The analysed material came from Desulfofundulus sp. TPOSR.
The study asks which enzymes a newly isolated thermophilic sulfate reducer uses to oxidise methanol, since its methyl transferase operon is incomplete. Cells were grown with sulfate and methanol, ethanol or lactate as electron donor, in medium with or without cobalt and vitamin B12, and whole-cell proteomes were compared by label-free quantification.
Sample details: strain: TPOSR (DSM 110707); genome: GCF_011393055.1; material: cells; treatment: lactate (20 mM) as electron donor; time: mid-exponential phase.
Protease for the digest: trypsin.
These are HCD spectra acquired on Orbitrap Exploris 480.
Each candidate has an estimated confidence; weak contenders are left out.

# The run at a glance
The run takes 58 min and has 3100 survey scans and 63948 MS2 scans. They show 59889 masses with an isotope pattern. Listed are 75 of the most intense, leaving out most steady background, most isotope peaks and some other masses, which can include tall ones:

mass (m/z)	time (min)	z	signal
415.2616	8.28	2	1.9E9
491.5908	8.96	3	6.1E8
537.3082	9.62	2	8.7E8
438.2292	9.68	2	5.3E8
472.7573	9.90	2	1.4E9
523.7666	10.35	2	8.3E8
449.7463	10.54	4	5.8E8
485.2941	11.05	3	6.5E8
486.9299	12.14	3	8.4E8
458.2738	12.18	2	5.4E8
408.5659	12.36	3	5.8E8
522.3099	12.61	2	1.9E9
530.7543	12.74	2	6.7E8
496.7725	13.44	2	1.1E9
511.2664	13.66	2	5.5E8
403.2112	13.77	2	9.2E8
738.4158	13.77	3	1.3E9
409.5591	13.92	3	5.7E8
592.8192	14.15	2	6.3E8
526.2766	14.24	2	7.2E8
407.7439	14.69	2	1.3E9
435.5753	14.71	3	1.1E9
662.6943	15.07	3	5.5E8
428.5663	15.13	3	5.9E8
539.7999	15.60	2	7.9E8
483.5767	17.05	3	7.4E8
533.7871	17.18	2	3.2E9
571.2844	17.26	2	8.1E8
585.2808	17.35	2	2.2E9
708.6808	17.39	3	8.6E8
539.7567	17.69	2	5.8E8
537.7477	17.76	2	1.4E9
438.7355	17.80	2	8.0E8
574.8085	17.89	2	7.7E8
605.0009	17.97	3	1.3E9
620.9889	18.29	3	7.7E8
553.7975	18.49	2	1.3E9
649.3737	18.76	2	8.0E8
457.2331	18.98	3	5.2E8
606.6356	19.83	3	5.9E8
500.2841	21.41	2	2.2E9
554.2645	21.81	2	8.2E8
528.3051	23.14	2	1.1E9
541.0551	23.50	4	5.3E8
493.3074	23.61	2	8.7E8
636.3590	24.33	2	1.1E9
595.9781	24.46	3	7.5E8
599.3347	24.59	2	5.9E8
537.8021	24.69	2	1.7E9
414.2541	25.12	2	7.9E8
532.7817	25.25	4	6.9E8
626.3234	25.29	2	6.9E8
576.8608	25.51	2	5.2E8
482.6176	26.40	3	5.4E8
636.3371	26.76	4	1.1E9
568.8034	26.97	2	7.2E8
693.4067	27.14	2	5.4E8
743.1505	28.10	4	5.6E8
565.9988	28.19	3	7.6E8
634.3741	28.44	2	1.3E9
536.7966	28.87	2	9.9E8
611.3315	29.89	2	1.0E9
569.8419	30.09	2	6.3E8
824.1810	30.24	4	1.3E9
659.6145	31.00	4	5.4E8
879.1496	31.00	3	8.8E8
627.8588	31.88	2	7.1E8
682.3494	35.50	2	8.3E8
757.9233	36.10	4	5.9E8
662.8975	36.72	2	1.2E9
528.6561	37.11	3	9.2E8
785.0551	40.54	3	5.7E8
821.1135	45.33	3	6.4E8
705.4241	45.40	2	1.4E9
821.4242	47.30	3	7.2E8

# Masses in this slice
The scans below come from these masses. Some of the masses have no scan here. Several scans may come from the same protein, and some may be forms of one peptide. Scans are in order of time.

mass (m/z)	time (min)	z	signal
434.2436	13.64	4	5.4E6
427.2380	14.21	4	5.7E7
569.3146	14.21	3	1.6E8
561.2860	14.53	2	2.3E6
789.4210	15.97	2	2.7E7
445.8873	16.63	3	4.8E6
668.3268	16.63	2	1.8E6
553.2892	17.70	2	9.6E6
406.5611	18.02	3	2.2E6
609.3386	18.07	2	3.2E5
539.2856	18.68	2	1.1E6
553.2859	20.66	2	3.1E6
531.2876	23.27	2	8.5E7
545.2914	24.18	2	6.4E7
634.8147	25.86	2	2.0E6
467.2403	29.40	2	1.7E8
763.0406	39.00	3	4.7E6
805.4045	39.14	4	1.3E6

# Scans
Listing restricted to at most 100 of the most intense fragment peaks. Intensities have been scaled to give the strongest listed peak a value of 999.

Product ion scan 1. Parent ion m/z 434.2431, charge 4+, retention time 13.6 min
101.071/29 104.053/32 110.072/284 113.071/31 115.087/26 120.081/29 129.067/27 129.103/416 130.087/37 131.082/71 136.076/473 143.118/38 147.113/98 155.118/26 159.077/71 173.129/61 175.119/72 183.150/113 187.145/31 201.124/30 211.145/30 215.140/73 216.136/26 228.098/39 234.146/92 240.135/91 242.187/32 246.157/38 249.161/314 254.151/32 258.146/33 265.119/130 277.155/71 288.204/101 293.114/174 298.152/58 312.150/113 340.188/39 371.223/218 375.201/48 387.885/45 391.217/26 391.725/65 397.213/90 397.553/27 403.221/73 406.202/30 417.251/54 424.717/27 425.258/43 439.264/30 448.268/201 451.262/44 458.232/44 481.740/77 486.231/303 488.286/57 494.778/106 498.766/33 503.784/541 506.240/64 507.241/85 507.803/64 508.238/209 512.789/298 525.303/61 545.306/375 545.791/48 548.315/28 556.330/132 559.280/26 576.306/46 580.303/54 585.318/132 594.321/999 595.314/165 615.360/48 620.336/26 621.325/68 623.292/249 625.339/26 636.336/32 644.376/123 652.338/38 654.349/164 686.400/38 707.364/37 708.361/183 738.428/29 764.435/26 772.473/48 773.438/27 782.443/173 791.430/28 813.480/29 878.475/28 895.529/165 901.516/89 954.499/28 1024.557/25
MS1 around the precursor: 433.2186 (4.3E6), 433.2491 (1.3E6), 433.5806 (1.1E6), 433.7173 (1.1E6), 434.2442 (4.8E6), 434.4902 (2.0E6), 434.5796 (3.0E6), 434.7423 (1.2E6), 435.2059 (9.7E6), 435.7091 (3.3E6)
Peaks accounted for:
ion	m/z
y1	175.119
y2	288.204
y3	417.251
y4	488.286
y5	545.306
y6	644.376
y7	772.473
y8	901.516
y8++	451.262
y9++	507.803
y10++	556.330
y10+++	371.223
b4	486.231
b5	623.292
b5++	312.150
b8++	481.740
b9++	545.791
b10+++	397.213
internal-PIE	340.188
H immonium	110.072
Suggested sequence: REAEHPIEKVGAELR, fairly high, 90%
Source protein: Ketol-acid reductoisomerase (NADP(+)) (ilvC, A0A1M6E5V0, Desulfofundulus thermosubterraneus)

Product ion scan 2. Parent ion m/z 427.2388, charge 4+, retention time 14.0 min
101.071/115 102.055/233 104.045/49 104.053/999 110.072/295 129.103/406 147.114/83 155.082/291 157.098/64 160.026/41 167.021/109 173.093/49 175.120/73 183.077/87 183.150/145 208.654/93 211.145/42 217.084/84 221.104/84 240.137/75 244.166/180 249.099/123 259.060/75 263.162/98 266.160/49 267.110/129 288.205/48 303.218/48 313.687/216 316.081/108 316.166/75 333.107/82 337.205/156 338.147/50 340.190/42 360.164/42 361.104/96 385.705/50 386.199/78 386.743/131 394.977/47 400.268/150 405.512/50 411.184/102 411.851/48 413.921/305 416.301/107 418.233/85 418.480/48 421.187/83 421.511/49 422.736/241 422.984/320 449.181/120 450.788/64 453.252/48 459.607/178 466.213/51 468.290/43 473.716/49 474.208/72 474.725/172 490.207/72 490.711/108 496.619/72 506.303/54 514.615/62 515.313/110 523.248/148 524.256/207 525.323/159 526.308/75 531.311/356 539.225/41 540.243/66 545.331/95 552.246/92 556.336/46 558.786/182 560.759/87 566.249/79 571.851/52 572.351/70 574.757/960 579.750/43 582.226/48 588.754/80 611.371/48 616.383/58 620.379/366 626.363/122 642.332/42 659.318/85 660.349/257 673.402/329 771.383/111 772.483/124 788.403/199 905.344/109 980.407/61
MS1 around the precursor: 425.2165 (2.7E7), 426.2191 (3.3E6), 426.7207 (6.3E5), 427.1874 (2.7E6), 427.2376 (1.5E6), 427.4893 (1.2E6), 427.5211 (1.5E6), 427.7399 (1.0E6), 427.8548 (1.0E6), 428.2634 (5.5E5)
Peaks accounted for:
ion	m/z
y1	147.114
y2	303.218
y3	416.301
y3++	208.654
y5	616.383
y6	673.402
y6++	337.205
y7	772.483
y7++	386.743
y8++	450.788
y9++	515.313
y10++	571.851
y11++	620.379
y11+++	413.921
y12+++	459.607
y14+++	526.308
y14++++	394.977
y1-H2O	129.103
y9-H2O++	506.303
y11-H2O++	611.371
b2-H2O	183.077
b4-H2O	449.181
b6-H2O	659.318
a1	102.055
a2	173.093
prec-H2O++++	422.736
prec-NH3++++	422.984
internal-AEH	338.147
internal-PIE	340.190
H immonium	110.072
y10++ isotope	572.351
Suggested sequence: EAEHPIEKVGAELRK, high, 99%
Source protein: Ketol-acid reductoisomerase (NADP(+)) (ilvC, A0A1M6E5V0, Desulfofundulus thermosubterraneus)

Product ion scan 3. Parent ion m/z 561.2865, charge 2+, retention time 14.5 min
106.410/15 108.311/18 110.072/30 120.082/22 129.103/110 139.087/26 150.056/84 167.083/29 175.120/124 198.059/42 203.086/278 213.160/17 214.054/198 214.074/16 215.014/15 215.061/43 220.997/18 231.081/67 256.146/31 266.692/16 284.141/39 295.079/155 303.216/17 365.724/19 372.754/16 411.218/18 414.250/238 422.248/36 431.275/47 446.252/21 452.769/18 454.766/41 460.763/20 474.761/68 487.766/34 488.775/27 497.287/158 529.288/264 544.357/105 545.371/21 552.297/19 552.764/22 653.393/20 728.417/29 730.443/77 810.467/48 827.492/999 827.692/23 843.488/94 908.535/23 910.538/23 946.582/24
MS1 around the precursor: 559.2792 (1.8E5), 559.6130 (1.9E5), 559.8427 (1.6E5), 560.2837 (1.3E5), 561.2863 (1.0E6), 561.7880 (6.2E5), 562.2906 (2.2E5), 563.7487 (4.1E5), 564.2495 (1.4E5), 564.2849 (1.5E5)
Peaks accounted for:
ion	m/z
y1	175.120
y2	303.216
y3	431.275
y4	544.357
y5	730.443
y5++	365.724
y6	827.492
y6++	414.250
y7++	487.766
b2	295.079
y6-NH3	810.467
b2-CH4SO	231.081
prec-CH4SO++	529.288
internal-PW-CO	256.146
internal-PW	284.141
Suggested sequence: M(+15.99)M(+15.99)PWLQKR, high, 99%
Source protein: Ketol-acid reductoisomerase (NADP(+)) (ilvC, A0A1M6E5V0, Desulfofundulus thermosubterraneus)

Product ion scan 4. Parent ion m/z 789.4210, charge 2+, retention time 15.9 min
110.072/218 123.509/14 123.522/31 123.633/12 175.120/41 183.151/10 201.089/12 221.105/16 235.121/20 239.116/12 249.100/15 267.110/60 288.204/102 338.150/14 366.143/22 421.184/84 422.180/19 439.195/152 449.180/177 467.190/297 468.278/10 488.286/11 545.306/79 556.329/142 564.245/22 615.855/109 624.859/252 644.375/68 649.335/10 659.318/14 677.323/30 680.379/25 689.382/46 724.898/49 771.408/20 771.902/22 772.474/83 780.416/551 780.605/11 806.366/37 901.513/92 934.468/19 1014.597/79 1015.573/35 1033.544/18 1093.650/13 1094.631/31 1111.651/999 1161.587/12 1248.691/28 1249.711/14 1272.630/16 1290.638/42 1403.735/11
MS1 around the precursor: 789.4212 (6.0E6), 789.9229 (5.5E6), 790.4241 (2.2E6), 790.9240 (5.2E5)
Relative to scan 2, the neutral mass is about 128.10 Da lighter. Moved by the same mass: scan 2's y2 to 175.120 (y1 here), y3 to 288.204 (y2 here), y5 to 488.286 (y4 here), y6 to 545.306 (y5 here), y7 to 644.375 (y6 here).
Peaks accounted for:
ion	m/z
y1	175.120
y2	288.204
y4	488.286
y5	545.306
y6	644.375
y7	772.474
y8	901.513
y9	1014.597
y10	1111.651
y10++	556.329
y11++	624.859
y12++	689.382
y13++	724.898
b2	201.089
b4	467.190
b5	564.245
b6	677.323
b7	806.366
b8	934.468
b9	1033.544
b11	1161.587
b12	1290.638
b13	1403.735
y10-H2O	1093.650
y10-NH3	1094.631
y11-H2O++	615.855
y12-H2O++	680.379
b4-H2O	449.180
b6-H2O	659.318
b12-H2O	1272.630
a4	439.195
a6	649.335
prec-H2O++	780.416
internal-HP	235.121
internal-EH-CO	239.116
internal-EH-H2O	249.100
internal-EH	267.110
internal-AEH	338.150
H immonium	110.072
Suggested sequence: EAEHPIEKVGAELR, high, 99%
Source protein: Ketol-acid reductoisomerase (NADP(+)) (ilvC, A0A1M6E5V0, Desulfofundulus thermosubterraneus)

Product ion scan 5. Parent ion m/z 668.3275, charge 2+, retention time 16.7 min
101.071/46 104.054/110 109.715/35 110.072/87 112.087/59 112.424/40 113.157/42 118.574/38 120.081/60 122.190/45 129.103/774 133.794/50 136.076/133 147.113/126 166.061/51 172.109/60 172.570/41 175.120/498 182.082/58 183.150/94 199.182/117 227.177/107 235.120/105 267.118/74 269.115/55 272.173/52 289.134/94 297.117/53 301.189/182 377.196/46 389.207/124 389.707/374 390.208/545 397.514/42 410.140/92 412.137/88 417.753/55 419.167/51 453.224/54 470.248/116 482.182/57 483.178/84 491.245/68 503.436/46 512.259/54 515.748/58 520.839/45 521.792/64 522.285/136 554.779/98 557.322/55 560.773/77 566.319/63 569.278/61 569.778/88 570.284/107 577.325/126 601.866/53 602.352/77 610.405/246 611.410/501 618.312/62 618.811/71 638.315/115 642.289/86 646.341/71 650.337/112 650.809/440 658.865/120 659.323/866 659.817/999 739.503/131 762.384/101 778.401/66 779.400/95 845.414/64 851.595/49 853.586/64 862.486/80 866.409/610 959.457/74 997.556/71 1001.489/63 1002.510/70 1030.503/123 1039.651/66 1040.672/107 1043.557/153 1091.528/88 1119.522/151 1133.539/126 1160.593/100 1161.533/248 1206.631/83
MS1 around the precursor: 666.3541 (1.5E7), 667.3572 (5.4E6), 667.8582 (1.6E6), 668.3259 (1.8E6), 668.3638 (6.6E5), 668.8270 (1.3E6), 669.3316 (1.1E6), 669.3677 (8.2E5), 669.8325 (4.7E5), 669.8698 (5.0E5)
Peaks accounted for:
ion	m/z
y1	175.120
y3	377.196
y4	491.245
y5	638.315
y7	866.409
b4	470.248
b7	845.414
b8	959.457
b9	1030.503
b9++	515.748
b10	1161.533
y2-NH3	289.134
y9-NH3	1119.522
b3-NH3	297.117
b4-NH3	453.224
a1	101.071
a2	172.109
a10	1133.539
prec-H2O++	659.323
prec-NH3++	659.817
M immonium	104.054
R-NH3 immonium	112.087
F immonium	120.081
Suggested sequence: QANRPMFNAMR, high, 99%
Source protein: a variant or close relative of Ketol-acid reductoisomerase (NADP(+)) (ilvC, A0A1M6E5V0, Desulfofundulus thermosubterraneus)

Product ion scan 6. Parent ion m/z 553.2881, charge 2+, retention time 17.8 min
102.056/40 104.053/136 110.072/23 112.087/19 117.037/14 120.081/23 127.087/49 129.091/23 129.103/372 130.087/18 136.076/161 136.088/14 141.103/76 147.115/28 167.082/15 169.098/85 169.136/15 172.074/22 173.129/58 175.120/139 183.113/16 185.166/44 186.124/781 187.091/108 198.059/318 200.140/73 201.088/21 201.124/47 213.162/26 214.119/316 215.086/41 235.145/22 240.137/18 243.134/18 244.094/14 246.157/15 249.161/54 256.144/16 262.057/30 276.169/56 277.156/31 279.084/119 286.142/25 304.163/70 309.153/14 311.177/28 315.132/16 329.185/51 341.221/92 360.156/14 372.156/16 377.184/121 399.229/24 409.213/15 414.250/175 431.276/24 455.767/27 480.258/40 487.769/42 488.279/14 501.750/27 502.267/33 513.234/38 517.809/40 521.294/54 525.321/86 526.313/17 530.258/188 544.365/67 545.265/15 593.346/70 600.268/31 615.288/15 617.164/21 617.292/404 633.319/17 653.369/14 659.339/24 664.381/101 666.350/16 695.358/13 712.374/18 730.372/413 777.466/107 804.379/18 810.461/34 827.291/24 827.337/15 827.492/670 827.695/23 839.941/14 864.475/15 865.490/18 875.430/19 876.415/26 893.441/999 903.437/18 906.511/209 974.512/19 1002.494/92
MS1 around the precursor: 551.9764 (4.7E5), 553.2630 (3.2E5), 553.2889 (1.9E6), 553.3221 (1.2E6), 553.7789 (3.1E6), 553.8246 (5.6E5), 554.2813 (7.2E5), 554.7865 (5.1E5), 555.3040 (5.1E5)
Compared with scan 3, this peptide measures about 16.00 Da lighter. The peaks in common include that scan's y1, y3, y4, y6, y6++ and y7++. Moved by the same mass: scan 3's b2 to 279.084.
Peaks accounted for:
ion	m/z
y1	175.120
y3	431.276
y4	544.365
y6	827.492
y6++	414.250
y7++	487.769
b2	279.084
y6-NH3	810.461
y7-CH4SO++	455.767
b2-CH4SO	215.086
M immonium	104.053
R-NH3 immonium	112.087
Suggested sequence: MM(+15.99)PWLQKR, fairly high, 90%
Source protein: Ketol-acid reductoisomerase (NADP(+)) (ilvC, A0A1M6E5V0, Desulfofundulus thermosubterraneus)

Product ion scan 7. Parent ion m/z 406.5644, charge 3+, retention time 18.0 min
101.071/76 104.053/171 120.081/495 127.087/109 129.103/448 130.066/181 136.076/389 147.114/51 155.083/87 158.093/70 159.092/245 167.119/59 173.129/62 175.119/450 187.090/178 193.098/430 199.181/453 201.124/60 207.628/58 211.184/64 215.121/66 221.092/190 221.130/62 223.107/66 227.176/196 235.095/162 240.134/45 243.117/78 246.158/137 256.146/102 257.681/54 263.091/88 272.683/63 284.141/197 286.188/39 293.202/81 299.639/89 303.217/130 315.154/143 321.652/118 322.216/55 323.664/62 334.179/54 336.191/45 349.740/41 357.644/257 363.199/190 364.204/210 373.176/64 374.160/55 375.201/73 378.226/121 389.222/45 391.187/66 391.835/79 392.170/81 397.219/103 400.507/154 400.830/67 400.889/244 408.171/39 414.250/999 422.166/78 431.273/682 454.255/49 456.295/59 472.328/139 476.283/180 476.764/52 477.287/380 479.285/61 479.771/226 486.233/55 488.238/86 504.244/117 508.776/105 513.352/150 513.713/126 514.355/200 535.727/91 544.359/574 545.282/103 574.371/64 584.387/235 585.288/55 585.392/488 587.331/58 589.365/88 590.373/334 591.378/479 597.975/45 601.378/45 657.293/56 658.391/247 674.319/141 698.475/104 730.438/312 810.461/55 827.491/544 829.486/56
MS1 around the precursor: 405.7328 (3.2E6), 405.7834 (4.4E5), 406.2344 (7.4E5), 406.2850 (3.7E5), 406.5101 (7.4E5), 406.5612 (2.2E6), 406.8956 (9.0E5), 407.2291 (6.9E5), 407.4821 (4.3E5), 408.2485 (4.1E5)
Relative to scan 3, this peptide measures about 96.11 Da heavier. Recurring here: scan 3's y1, y2, y3, y4, y5, y6 and y6++. Shifted by that mass: scan 3's b2 to 391.187 (b3 here).
Peaks accounted for:
ion	m/z
y1	175.119
y2	303.217
y3	431.273
y4	544.359
y4++	272.683
y5	730.438
y6	827.491
y6++	414.250
y7++	479.771
b3	391.187
b4	488.238
b5	674.319
y1-NH3	158.093
y2-NH3	286.188
y3-NH3++	207.628
y6-NH3	810.461
b2-NH3	243.117
b3-H2O	373.176
b3-NH3	374.160
b3-H2O++	187.090
b5-NH3	657.293
prec-NH3+++	400.889
Q immonium	101.071
M immonium	104.053
W immonium	159.092
Suggested sequence: KMMPWLQKR, fairly high, 90%
Source protein: Ketol-acid reductoisomerase (NADP(+)) (ilvC, A0A1M6E5V0, Desulfofundulus thermosubterraneus)

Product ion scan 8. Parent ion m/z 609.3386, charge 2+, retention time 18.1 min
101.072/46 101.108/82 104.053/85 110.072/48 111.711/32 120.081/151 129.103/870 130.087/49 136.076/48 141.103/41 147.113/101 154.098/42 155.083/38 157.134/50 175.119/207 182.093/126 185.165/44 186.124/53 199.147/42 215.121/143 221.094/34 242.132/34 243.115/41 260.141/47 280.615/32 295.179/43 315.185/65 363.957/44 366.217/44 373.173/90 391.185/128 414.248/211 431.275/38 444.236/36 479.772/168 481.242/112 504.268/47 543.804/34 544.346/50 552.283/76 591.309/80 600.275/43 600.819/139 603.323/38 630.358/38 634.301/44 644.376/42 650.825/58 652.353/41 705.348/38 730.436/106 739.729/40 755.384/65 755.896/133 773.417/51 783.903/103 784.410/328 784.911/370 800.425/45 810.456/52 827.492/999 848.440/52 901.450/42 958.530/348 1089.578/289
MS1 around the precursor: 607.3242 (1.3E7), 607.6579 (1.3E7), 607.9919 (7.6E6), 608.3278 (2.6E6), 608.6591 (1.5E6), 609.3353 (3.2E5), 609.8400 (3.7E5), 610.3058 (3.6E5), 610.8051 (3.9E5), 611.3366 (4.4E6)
Same neutral mass as scan 7, at another charge and at about the same time. Recurring here: that scan's b3, y1, y3, y5, y6, y6++ and y7++.
Peaks accounted for:
ion	m/z
y1	175.119
y3	431.275
y5	730.436
y6	827.492
y6++	414.248
y7	958.530
y7++	479.772
y8	1089.578
b2	260.141
b3	391.185
y6-NH3	810.456
b2-H2O	242.132
b2-NH3	243.115
b3-H2O	373.173
a1	101.108
prec-NH3++	600.819
Q immonium	101.072
M immonium	104.053
Suggested sequence: KMMPWLQKR, high, 99%
Source protein: Ketol-acid reductoisomerase (NADP(+)) (ilvC, A0A1M6E5V0, Desulfofundulus thermosubterraneus)

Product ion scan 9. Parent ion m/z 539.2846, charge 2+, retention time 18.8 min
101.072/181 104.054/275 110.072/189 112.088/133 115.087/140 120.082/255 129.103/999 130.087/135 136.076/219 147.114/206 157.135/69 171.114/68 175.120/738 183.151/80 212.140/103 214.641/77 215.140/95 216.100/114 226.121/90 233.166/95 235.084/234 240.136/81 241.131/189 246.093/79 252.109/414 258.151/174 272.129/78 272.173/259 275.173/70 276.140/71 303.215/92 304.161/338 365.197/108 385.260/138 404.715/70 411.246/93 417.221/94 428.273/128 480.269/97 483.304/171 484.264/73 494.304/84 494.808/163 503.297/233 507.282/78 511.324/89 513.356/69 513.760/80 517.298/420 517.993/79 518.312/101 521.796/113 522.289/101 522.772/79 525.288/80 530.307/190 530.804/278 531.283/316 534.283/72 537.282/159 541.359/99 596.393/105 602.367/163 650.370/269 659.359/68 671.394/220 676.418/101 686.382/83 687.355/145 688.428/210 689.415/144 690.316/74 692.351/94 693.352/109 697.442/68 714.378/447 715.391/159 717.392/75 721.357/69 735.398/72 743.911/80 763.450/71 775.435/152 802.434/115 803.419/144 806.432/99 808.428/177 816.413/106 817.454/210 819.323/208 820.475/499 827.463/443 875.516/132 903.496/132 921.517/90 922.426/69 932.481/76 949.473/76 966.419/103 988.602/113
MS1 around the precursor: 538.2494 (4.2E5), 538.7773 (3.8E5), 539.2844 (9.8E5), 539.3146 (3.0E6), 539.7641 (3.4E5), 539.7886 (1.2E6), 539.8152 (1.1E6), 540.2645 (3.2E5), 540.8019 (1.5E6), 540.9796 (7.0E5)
Peaks accounted for:
ion	m/z
y1	147.114
y2	275.173
y5	671.394
y6	802.434
y7	949.473
b2	276.140
b5	690.316
y1-H2O	129.103
y1-NH3	130.087
b2-CH4SO	212.140
Q immonium	101.072
M immonium	104.054
Suggested sequence: KM(+15.99)MPWLQK, fairly high, 90%
Source protein: Ketol-acid reductoisomerase (NADP(+)) (ilvC, A0A1M6E5V0, Desulfofundulus thermosubterraneus)

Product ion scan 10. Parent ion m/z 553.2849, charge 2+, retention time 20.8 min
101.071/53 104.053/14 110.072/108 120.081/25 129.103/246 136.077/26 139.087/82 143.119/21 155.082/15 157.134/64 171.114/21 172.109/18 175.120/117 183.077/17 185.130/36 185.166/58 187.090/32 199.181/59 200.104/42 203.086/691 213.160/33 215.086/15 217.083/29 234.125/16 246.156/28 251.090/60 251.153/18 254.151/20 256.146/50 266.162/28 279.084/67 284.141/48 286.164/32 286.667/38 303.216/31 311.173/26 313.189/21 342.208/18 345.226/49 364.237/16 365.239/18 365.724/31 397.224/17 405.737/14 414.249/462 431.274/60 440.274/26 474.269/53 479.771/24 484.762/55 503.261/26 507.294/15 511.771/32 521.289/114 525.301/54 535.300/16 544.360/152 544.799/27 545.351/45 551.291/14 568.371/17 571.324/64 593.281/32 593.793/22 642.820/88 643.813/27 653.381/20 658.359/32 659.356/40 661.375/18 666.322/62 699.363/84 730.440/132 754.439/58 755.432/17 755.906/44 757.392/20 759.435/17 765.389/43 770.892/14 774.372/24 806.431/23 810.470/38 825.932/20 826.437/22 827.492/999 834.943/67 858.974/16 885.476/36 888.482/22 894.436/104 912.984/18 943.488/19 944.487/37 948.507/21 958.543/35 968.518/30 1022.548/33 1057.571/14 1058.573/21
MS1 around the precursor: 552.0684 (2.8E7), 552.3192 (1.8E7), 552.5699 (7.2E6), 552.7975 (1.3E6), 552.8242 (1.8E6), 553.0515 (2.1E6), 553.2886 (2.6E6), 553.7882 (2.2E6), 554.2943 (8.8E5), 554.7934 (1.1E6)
Same precursor as scan 6, but 3 min later. A modification may sit on another residue here, which would move the fragments between the two sites. Shared peaks include that scan's b2, y1, y3, y4, y6 and y6++.
Peaks accounted for:
ion	m/z
y1	175.120
y2	303.216
y3	431.274
y4	544.360
y5	730.440
y5++	365.724
y6	827.492
y6++	414.249
y7	958.543
y7++	479.771
b2	279.084
y6-NH3	810.470
y6-NH3++	405.737
b2-CH4SO	215.086
a2	251.090
prec-CH4SO++	521.289
internal-PWL	397.224
internal-PWLQK	653.381
Q immonium	101.071
M immonium	104.053
Suggested sequence: M(+15.99)MPWLQKR, fairly high, 90%
Source protein: Ketol-acid reductoisomerase (NADP(+)) (ilvC, A0A1M6E5V0, Desulfofundulus thermosubterraneus)
Probable second peptide in the scan: ILHKTDVGGVKIGLDSPEAVR (4+), giving y3 345.226, b3 364.237, y4 474.269, y5 571.324, y6 658.359, y9 943.488

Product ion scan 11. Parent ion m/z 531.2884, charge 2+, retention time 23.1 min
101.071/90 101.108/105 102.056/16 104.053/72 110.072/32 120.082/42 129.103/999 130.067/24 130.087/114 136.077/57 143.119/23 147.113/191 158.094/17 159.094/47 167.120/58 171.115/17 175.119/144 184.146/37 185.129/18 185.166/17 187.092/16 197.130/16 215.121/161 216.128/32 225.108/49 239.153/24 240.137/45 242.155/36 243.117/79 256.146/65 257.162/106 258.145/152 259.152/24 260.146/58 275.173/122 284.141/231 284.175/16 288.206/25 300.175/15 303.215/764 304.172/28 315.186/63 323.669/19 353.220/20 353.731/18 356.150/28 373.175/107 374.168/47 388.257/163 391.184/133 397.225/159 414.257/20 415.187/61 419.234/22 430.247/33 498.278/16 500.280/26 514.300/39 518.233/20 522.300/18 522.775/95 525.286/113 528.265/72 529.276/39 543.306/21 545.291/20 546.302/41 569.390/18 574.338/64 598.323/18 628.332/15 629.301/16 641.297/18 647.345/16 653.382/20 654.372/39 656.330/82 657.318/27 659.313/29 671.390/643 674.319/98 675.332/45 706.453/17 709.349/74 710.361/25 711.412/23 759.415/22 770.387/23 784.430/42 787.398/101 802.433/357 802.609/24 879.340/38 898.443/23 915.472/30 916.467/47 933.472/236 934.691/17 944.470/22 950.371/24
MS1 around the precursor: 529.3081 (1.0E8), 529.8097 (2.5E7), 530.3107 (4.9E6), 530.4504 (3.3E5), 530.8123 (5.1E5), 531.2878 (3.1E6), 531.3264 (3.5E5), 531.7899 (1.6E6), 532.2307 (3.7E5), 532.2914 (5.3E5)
Relative to scan 9, this peptide measures about 15.99 Da lighter. Recurring here: scan 9's y1, y2, y5 and y6. Shifted by that mass: scan 9's b2 to 260.146, b5 to 674.319, y7 to 933.472.
Peaks accounted for:
ion	m/z
y1	147.113
y2	275.173
y3	388.257
y4	574.338
y5	671.390
y6	802.433
y7	933.472
b2	260.146
b3	391.184
b5	674.319
b6	787.398
y1-H2O	129.103
y1-NH3	130.087
y2-H2O	257.162
y2-NH3	258.145
b2-NH3	243.117
b3-H2O	373.175
b7-NH3	898.443
a1	101.108
prec-NH3++	522.775
internal-PWL	397.225
internal-PWLQ	525.286
internal-MPWL	528.265
Q immonium	101.071
M immonium	104.053
W immonium	159.094
Suggested sequence: KMMPWLQK, high, 99%
Source protein: Ketol-acid reductoisomerase (NADP(+)) (ilvC, A0A1M6E5V0, Desulfofundulus thermosubterraneus)

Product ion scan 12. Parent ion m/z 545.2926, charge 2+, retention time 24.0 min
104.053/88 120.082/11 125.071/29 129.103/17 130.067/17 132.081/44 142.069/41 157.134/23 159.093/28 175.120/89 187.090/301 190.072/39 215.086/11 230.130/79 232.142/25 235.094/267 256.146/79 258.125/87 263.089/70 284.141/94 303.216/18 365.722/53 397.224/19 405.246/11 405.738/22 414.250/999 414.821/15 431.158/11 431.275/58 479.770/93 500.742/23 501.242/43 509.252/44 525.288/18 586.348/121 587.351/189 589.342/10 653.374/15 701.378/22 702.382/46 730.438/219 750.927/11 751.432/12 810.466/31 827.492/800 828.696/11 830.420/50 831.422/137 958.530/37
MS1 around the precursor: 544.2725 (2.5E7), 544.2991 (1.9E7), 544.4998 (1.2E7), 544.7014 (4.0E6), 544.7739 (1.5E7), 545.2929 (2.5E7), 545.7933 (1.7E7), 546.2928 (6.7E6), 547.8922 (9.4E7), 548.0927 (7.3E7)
Compared with scan 10, the neutral mass is about 15.98 Da lighter. Shared peaks include that scan's y2, y3, y5, y5++, y6, y6++, y7 and y7++.
Peaks accounted for:
ion	m/z
y1	175.120
y2	303.216
y3	431.275
y5	730.438
y5++	365.722
y6	827.492
y6++	414.250
y7	958.530
y7++	479.770
b2	263.089
y6-NH3	810.466
y6-NH3++	405.738
a2	235.094
internal-PW-CO	256.146
internal-PW	284.141
internal-PWL	397.224
M immonium	104.053
W immonium	159.093
Suggested sequence: MMPWLQKR, high, 99%
Source protein: Ketol-acid reductoisomerase (NADP(+)) (ilvC, A0A1M6E5V0, Desulfofundulus thermosubterraneus)

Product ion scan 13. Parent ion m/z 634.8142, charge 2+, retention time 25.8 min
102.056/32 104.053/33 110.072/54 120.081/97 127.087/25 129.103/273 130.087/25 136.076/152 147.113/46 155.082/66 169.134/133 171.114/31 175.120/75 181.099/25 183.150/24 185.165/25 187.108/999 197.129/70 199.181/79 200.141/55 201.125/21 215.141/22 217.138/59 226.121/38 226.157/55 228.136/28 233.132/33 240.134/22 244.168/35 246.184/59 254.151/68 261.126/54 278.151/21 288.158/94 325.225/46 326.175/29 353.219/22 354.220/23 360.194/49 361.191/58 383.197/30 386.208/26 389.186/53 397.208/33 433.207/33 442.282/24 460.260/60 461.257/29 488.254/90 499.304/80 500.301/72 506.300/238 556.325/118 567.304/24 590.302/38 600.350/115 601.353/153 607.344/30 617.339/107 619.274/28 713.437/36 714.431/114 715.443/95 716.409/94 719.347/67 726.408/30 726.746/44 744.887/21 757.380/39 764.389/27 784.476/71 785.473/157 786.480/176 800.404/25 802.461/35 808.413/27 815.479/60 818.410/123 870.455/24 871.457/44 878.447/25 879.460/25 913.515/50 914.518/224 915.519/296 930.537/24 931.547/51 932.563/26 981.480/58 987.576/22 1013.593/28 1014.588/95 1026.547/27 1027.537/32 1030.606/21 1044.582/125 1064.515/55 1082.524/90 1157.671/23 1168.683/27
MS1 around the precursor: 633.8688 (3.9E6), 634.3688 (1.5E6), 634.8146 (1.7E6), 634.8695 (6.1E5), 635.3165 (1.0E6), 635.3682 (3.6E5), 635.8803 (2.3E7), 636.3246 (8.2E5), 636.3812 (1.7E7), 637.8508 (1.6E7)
Peaks accounted for:
ion	m/z
y2	187.108
y3	288.158
b2	200.141
b4	386.208
b6	590.302
b7	719.347
b8	818.410
b9	981.480
b10	1082.524
y4-H2O	433.207
b3-NH3	254.151
b8-H2O	800.404
b10-H2O	1064.515
E immonium	102.056
F immonium	120.081
Y immonium	136.076
Suggested sequence: AKADGFEVYTPA, high, 99%
Source protein: Ketol-acid reductoisomerase (NADP(+)) (ilvC, A0A1M6E5V0, Desulfofundulus thermosubterraneus)

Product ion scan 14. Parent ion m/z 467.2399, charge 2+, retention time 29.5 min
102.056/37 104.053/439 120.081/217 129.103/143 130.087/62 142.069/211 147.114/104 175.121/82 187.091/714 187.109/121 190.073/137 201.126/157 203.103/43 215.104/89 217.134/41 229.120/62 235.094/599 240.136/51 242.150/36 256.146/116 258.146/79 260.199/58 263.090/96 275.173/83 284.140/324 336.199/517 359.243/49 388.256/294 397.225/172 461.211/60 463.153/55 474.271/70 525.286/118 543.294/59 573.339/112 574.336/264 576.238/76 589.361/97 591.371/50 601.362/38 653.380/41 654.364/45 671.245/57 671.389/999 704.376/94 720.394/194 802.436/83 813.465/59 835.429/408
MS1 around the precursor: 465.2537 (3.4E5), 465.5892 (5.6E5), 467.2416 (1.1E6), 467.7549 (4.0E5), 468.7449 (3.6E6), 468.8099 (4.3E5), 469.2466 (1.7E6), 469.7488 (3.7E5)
Against scan 11, the neutral mass is about 128.10 Da lighter. Shared peaks include that scan's y1, y2, y3, y4, y5 and y6. Moved by the same mass: that scan's b3 to 263.090 (b2 here).
Peaks accounted for:
ion	m/z
y1	147.114
y2	275.173
y3	388.256
y4	574.336
y5	671.389
y5++	336.199
y6	802.436
b2	263.090
y1-H2O	129.103
y1-NH3	130.087
y2-NH3	258.146
y5-NH3	654.364
a2	235.094
internal-LQ	242.150
internal-PW-CO	256.146
internal-PW	284.140
internal-PWL	397.225
internal-PWLQ	525.286
M immonium	104.053
Suggested sequence: MMPWLQK, high, 99%
Source protein: Ketol-acid reductoisomerase (NADP(+)) (ilvC, A0A1M6E5V0, Desulfofundulus thermosubterraneus)

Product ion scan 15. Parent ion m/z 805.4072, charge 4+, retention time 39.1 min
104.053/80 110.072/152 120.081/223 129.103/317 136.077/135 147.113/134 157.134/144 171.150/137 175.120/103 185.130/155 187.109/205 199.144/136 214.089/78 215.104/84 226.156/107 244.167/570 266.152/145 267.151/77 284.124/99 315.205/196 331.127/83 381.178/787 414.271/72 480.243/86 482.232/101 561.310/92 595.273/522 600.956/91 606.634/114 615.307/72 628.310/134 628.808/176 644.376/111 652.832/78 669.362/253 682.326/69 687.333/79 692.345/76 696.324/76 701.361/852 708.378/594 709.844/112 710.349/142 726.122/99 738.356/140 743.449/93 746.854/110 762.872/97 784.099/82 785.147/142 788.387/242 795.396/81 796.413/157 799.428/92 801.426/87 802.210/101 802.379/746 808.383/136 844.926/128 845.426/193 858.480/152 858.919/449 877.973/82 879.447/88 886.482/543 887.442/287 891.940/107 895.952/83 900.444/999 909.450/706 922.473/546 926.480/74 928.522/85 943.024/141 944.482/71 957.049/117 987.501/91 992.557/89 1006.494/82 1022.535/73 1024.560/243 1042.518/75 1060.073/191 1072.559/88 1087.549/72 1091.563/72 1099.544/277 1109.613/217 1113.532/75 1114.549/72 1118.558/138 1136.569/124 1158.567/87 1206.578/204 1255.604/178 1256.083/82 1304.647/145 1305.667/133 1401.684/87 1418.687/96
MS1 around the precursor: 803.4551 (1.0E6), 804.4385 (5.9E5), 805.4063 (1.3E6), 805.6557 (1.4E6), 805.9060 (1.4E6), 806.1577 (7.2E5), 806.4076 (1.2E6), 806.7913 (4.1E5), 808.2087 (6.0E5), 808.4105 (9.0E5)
Peaks accounted for: none made
Suggested sequence: unknown

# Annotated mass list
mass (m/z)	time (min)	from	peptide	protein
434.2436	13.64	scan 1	REAEHPIEKVGAELR	ilvC
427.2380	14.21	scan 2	EAEHPIEKVGAELRK	ilvC
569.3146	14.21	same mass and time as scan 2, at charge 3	EAEHPIEKVGAELRK	ilvC
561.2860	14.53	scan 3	M(+15.99)M(+15.99)PWLQKR	ilvC
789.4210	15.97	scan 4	EAEHPIEKVGAELR	ilvC
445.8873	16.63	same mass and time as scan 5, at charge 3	QANRPMFNAMR	a variant or close relative of ilvC
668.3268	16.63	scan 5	QANRPMFNAMR	a variant or close relative of ilvC
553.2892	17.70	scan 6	MM(+15.99)PWLQKR	ilvC
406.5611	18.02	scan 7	KMMPWLQKR	ilvC
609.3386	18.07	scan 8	KMMPWLQKR	ilvC
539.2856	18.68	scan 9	KM(+15.99)MPWLQK	ilvC
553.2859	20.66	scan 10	M(+15.99)MPWLQKR	ilvC
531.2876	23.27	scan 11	KMMPWLQK	ilvC
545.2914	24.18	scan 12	MMPWLQKR	ilvC
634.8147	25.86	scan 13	AKADGFEVYTPA	ilvC
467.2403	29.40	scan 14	MMPWLQK	ilvC
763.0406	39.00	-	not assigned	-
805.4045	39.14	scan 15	not assigned	-

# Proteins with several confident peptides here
- Scans 1, 2, 3, 4, 5, 6, 7, 8, 9, 10, 11, 12, 13 and 14: 9 peptides of Ketol-acid reductoisomerase (NADP(+)) (ilvC, A0A1M6E5V0, Desulfofundulus thermosubterraneus) or of its close relatives.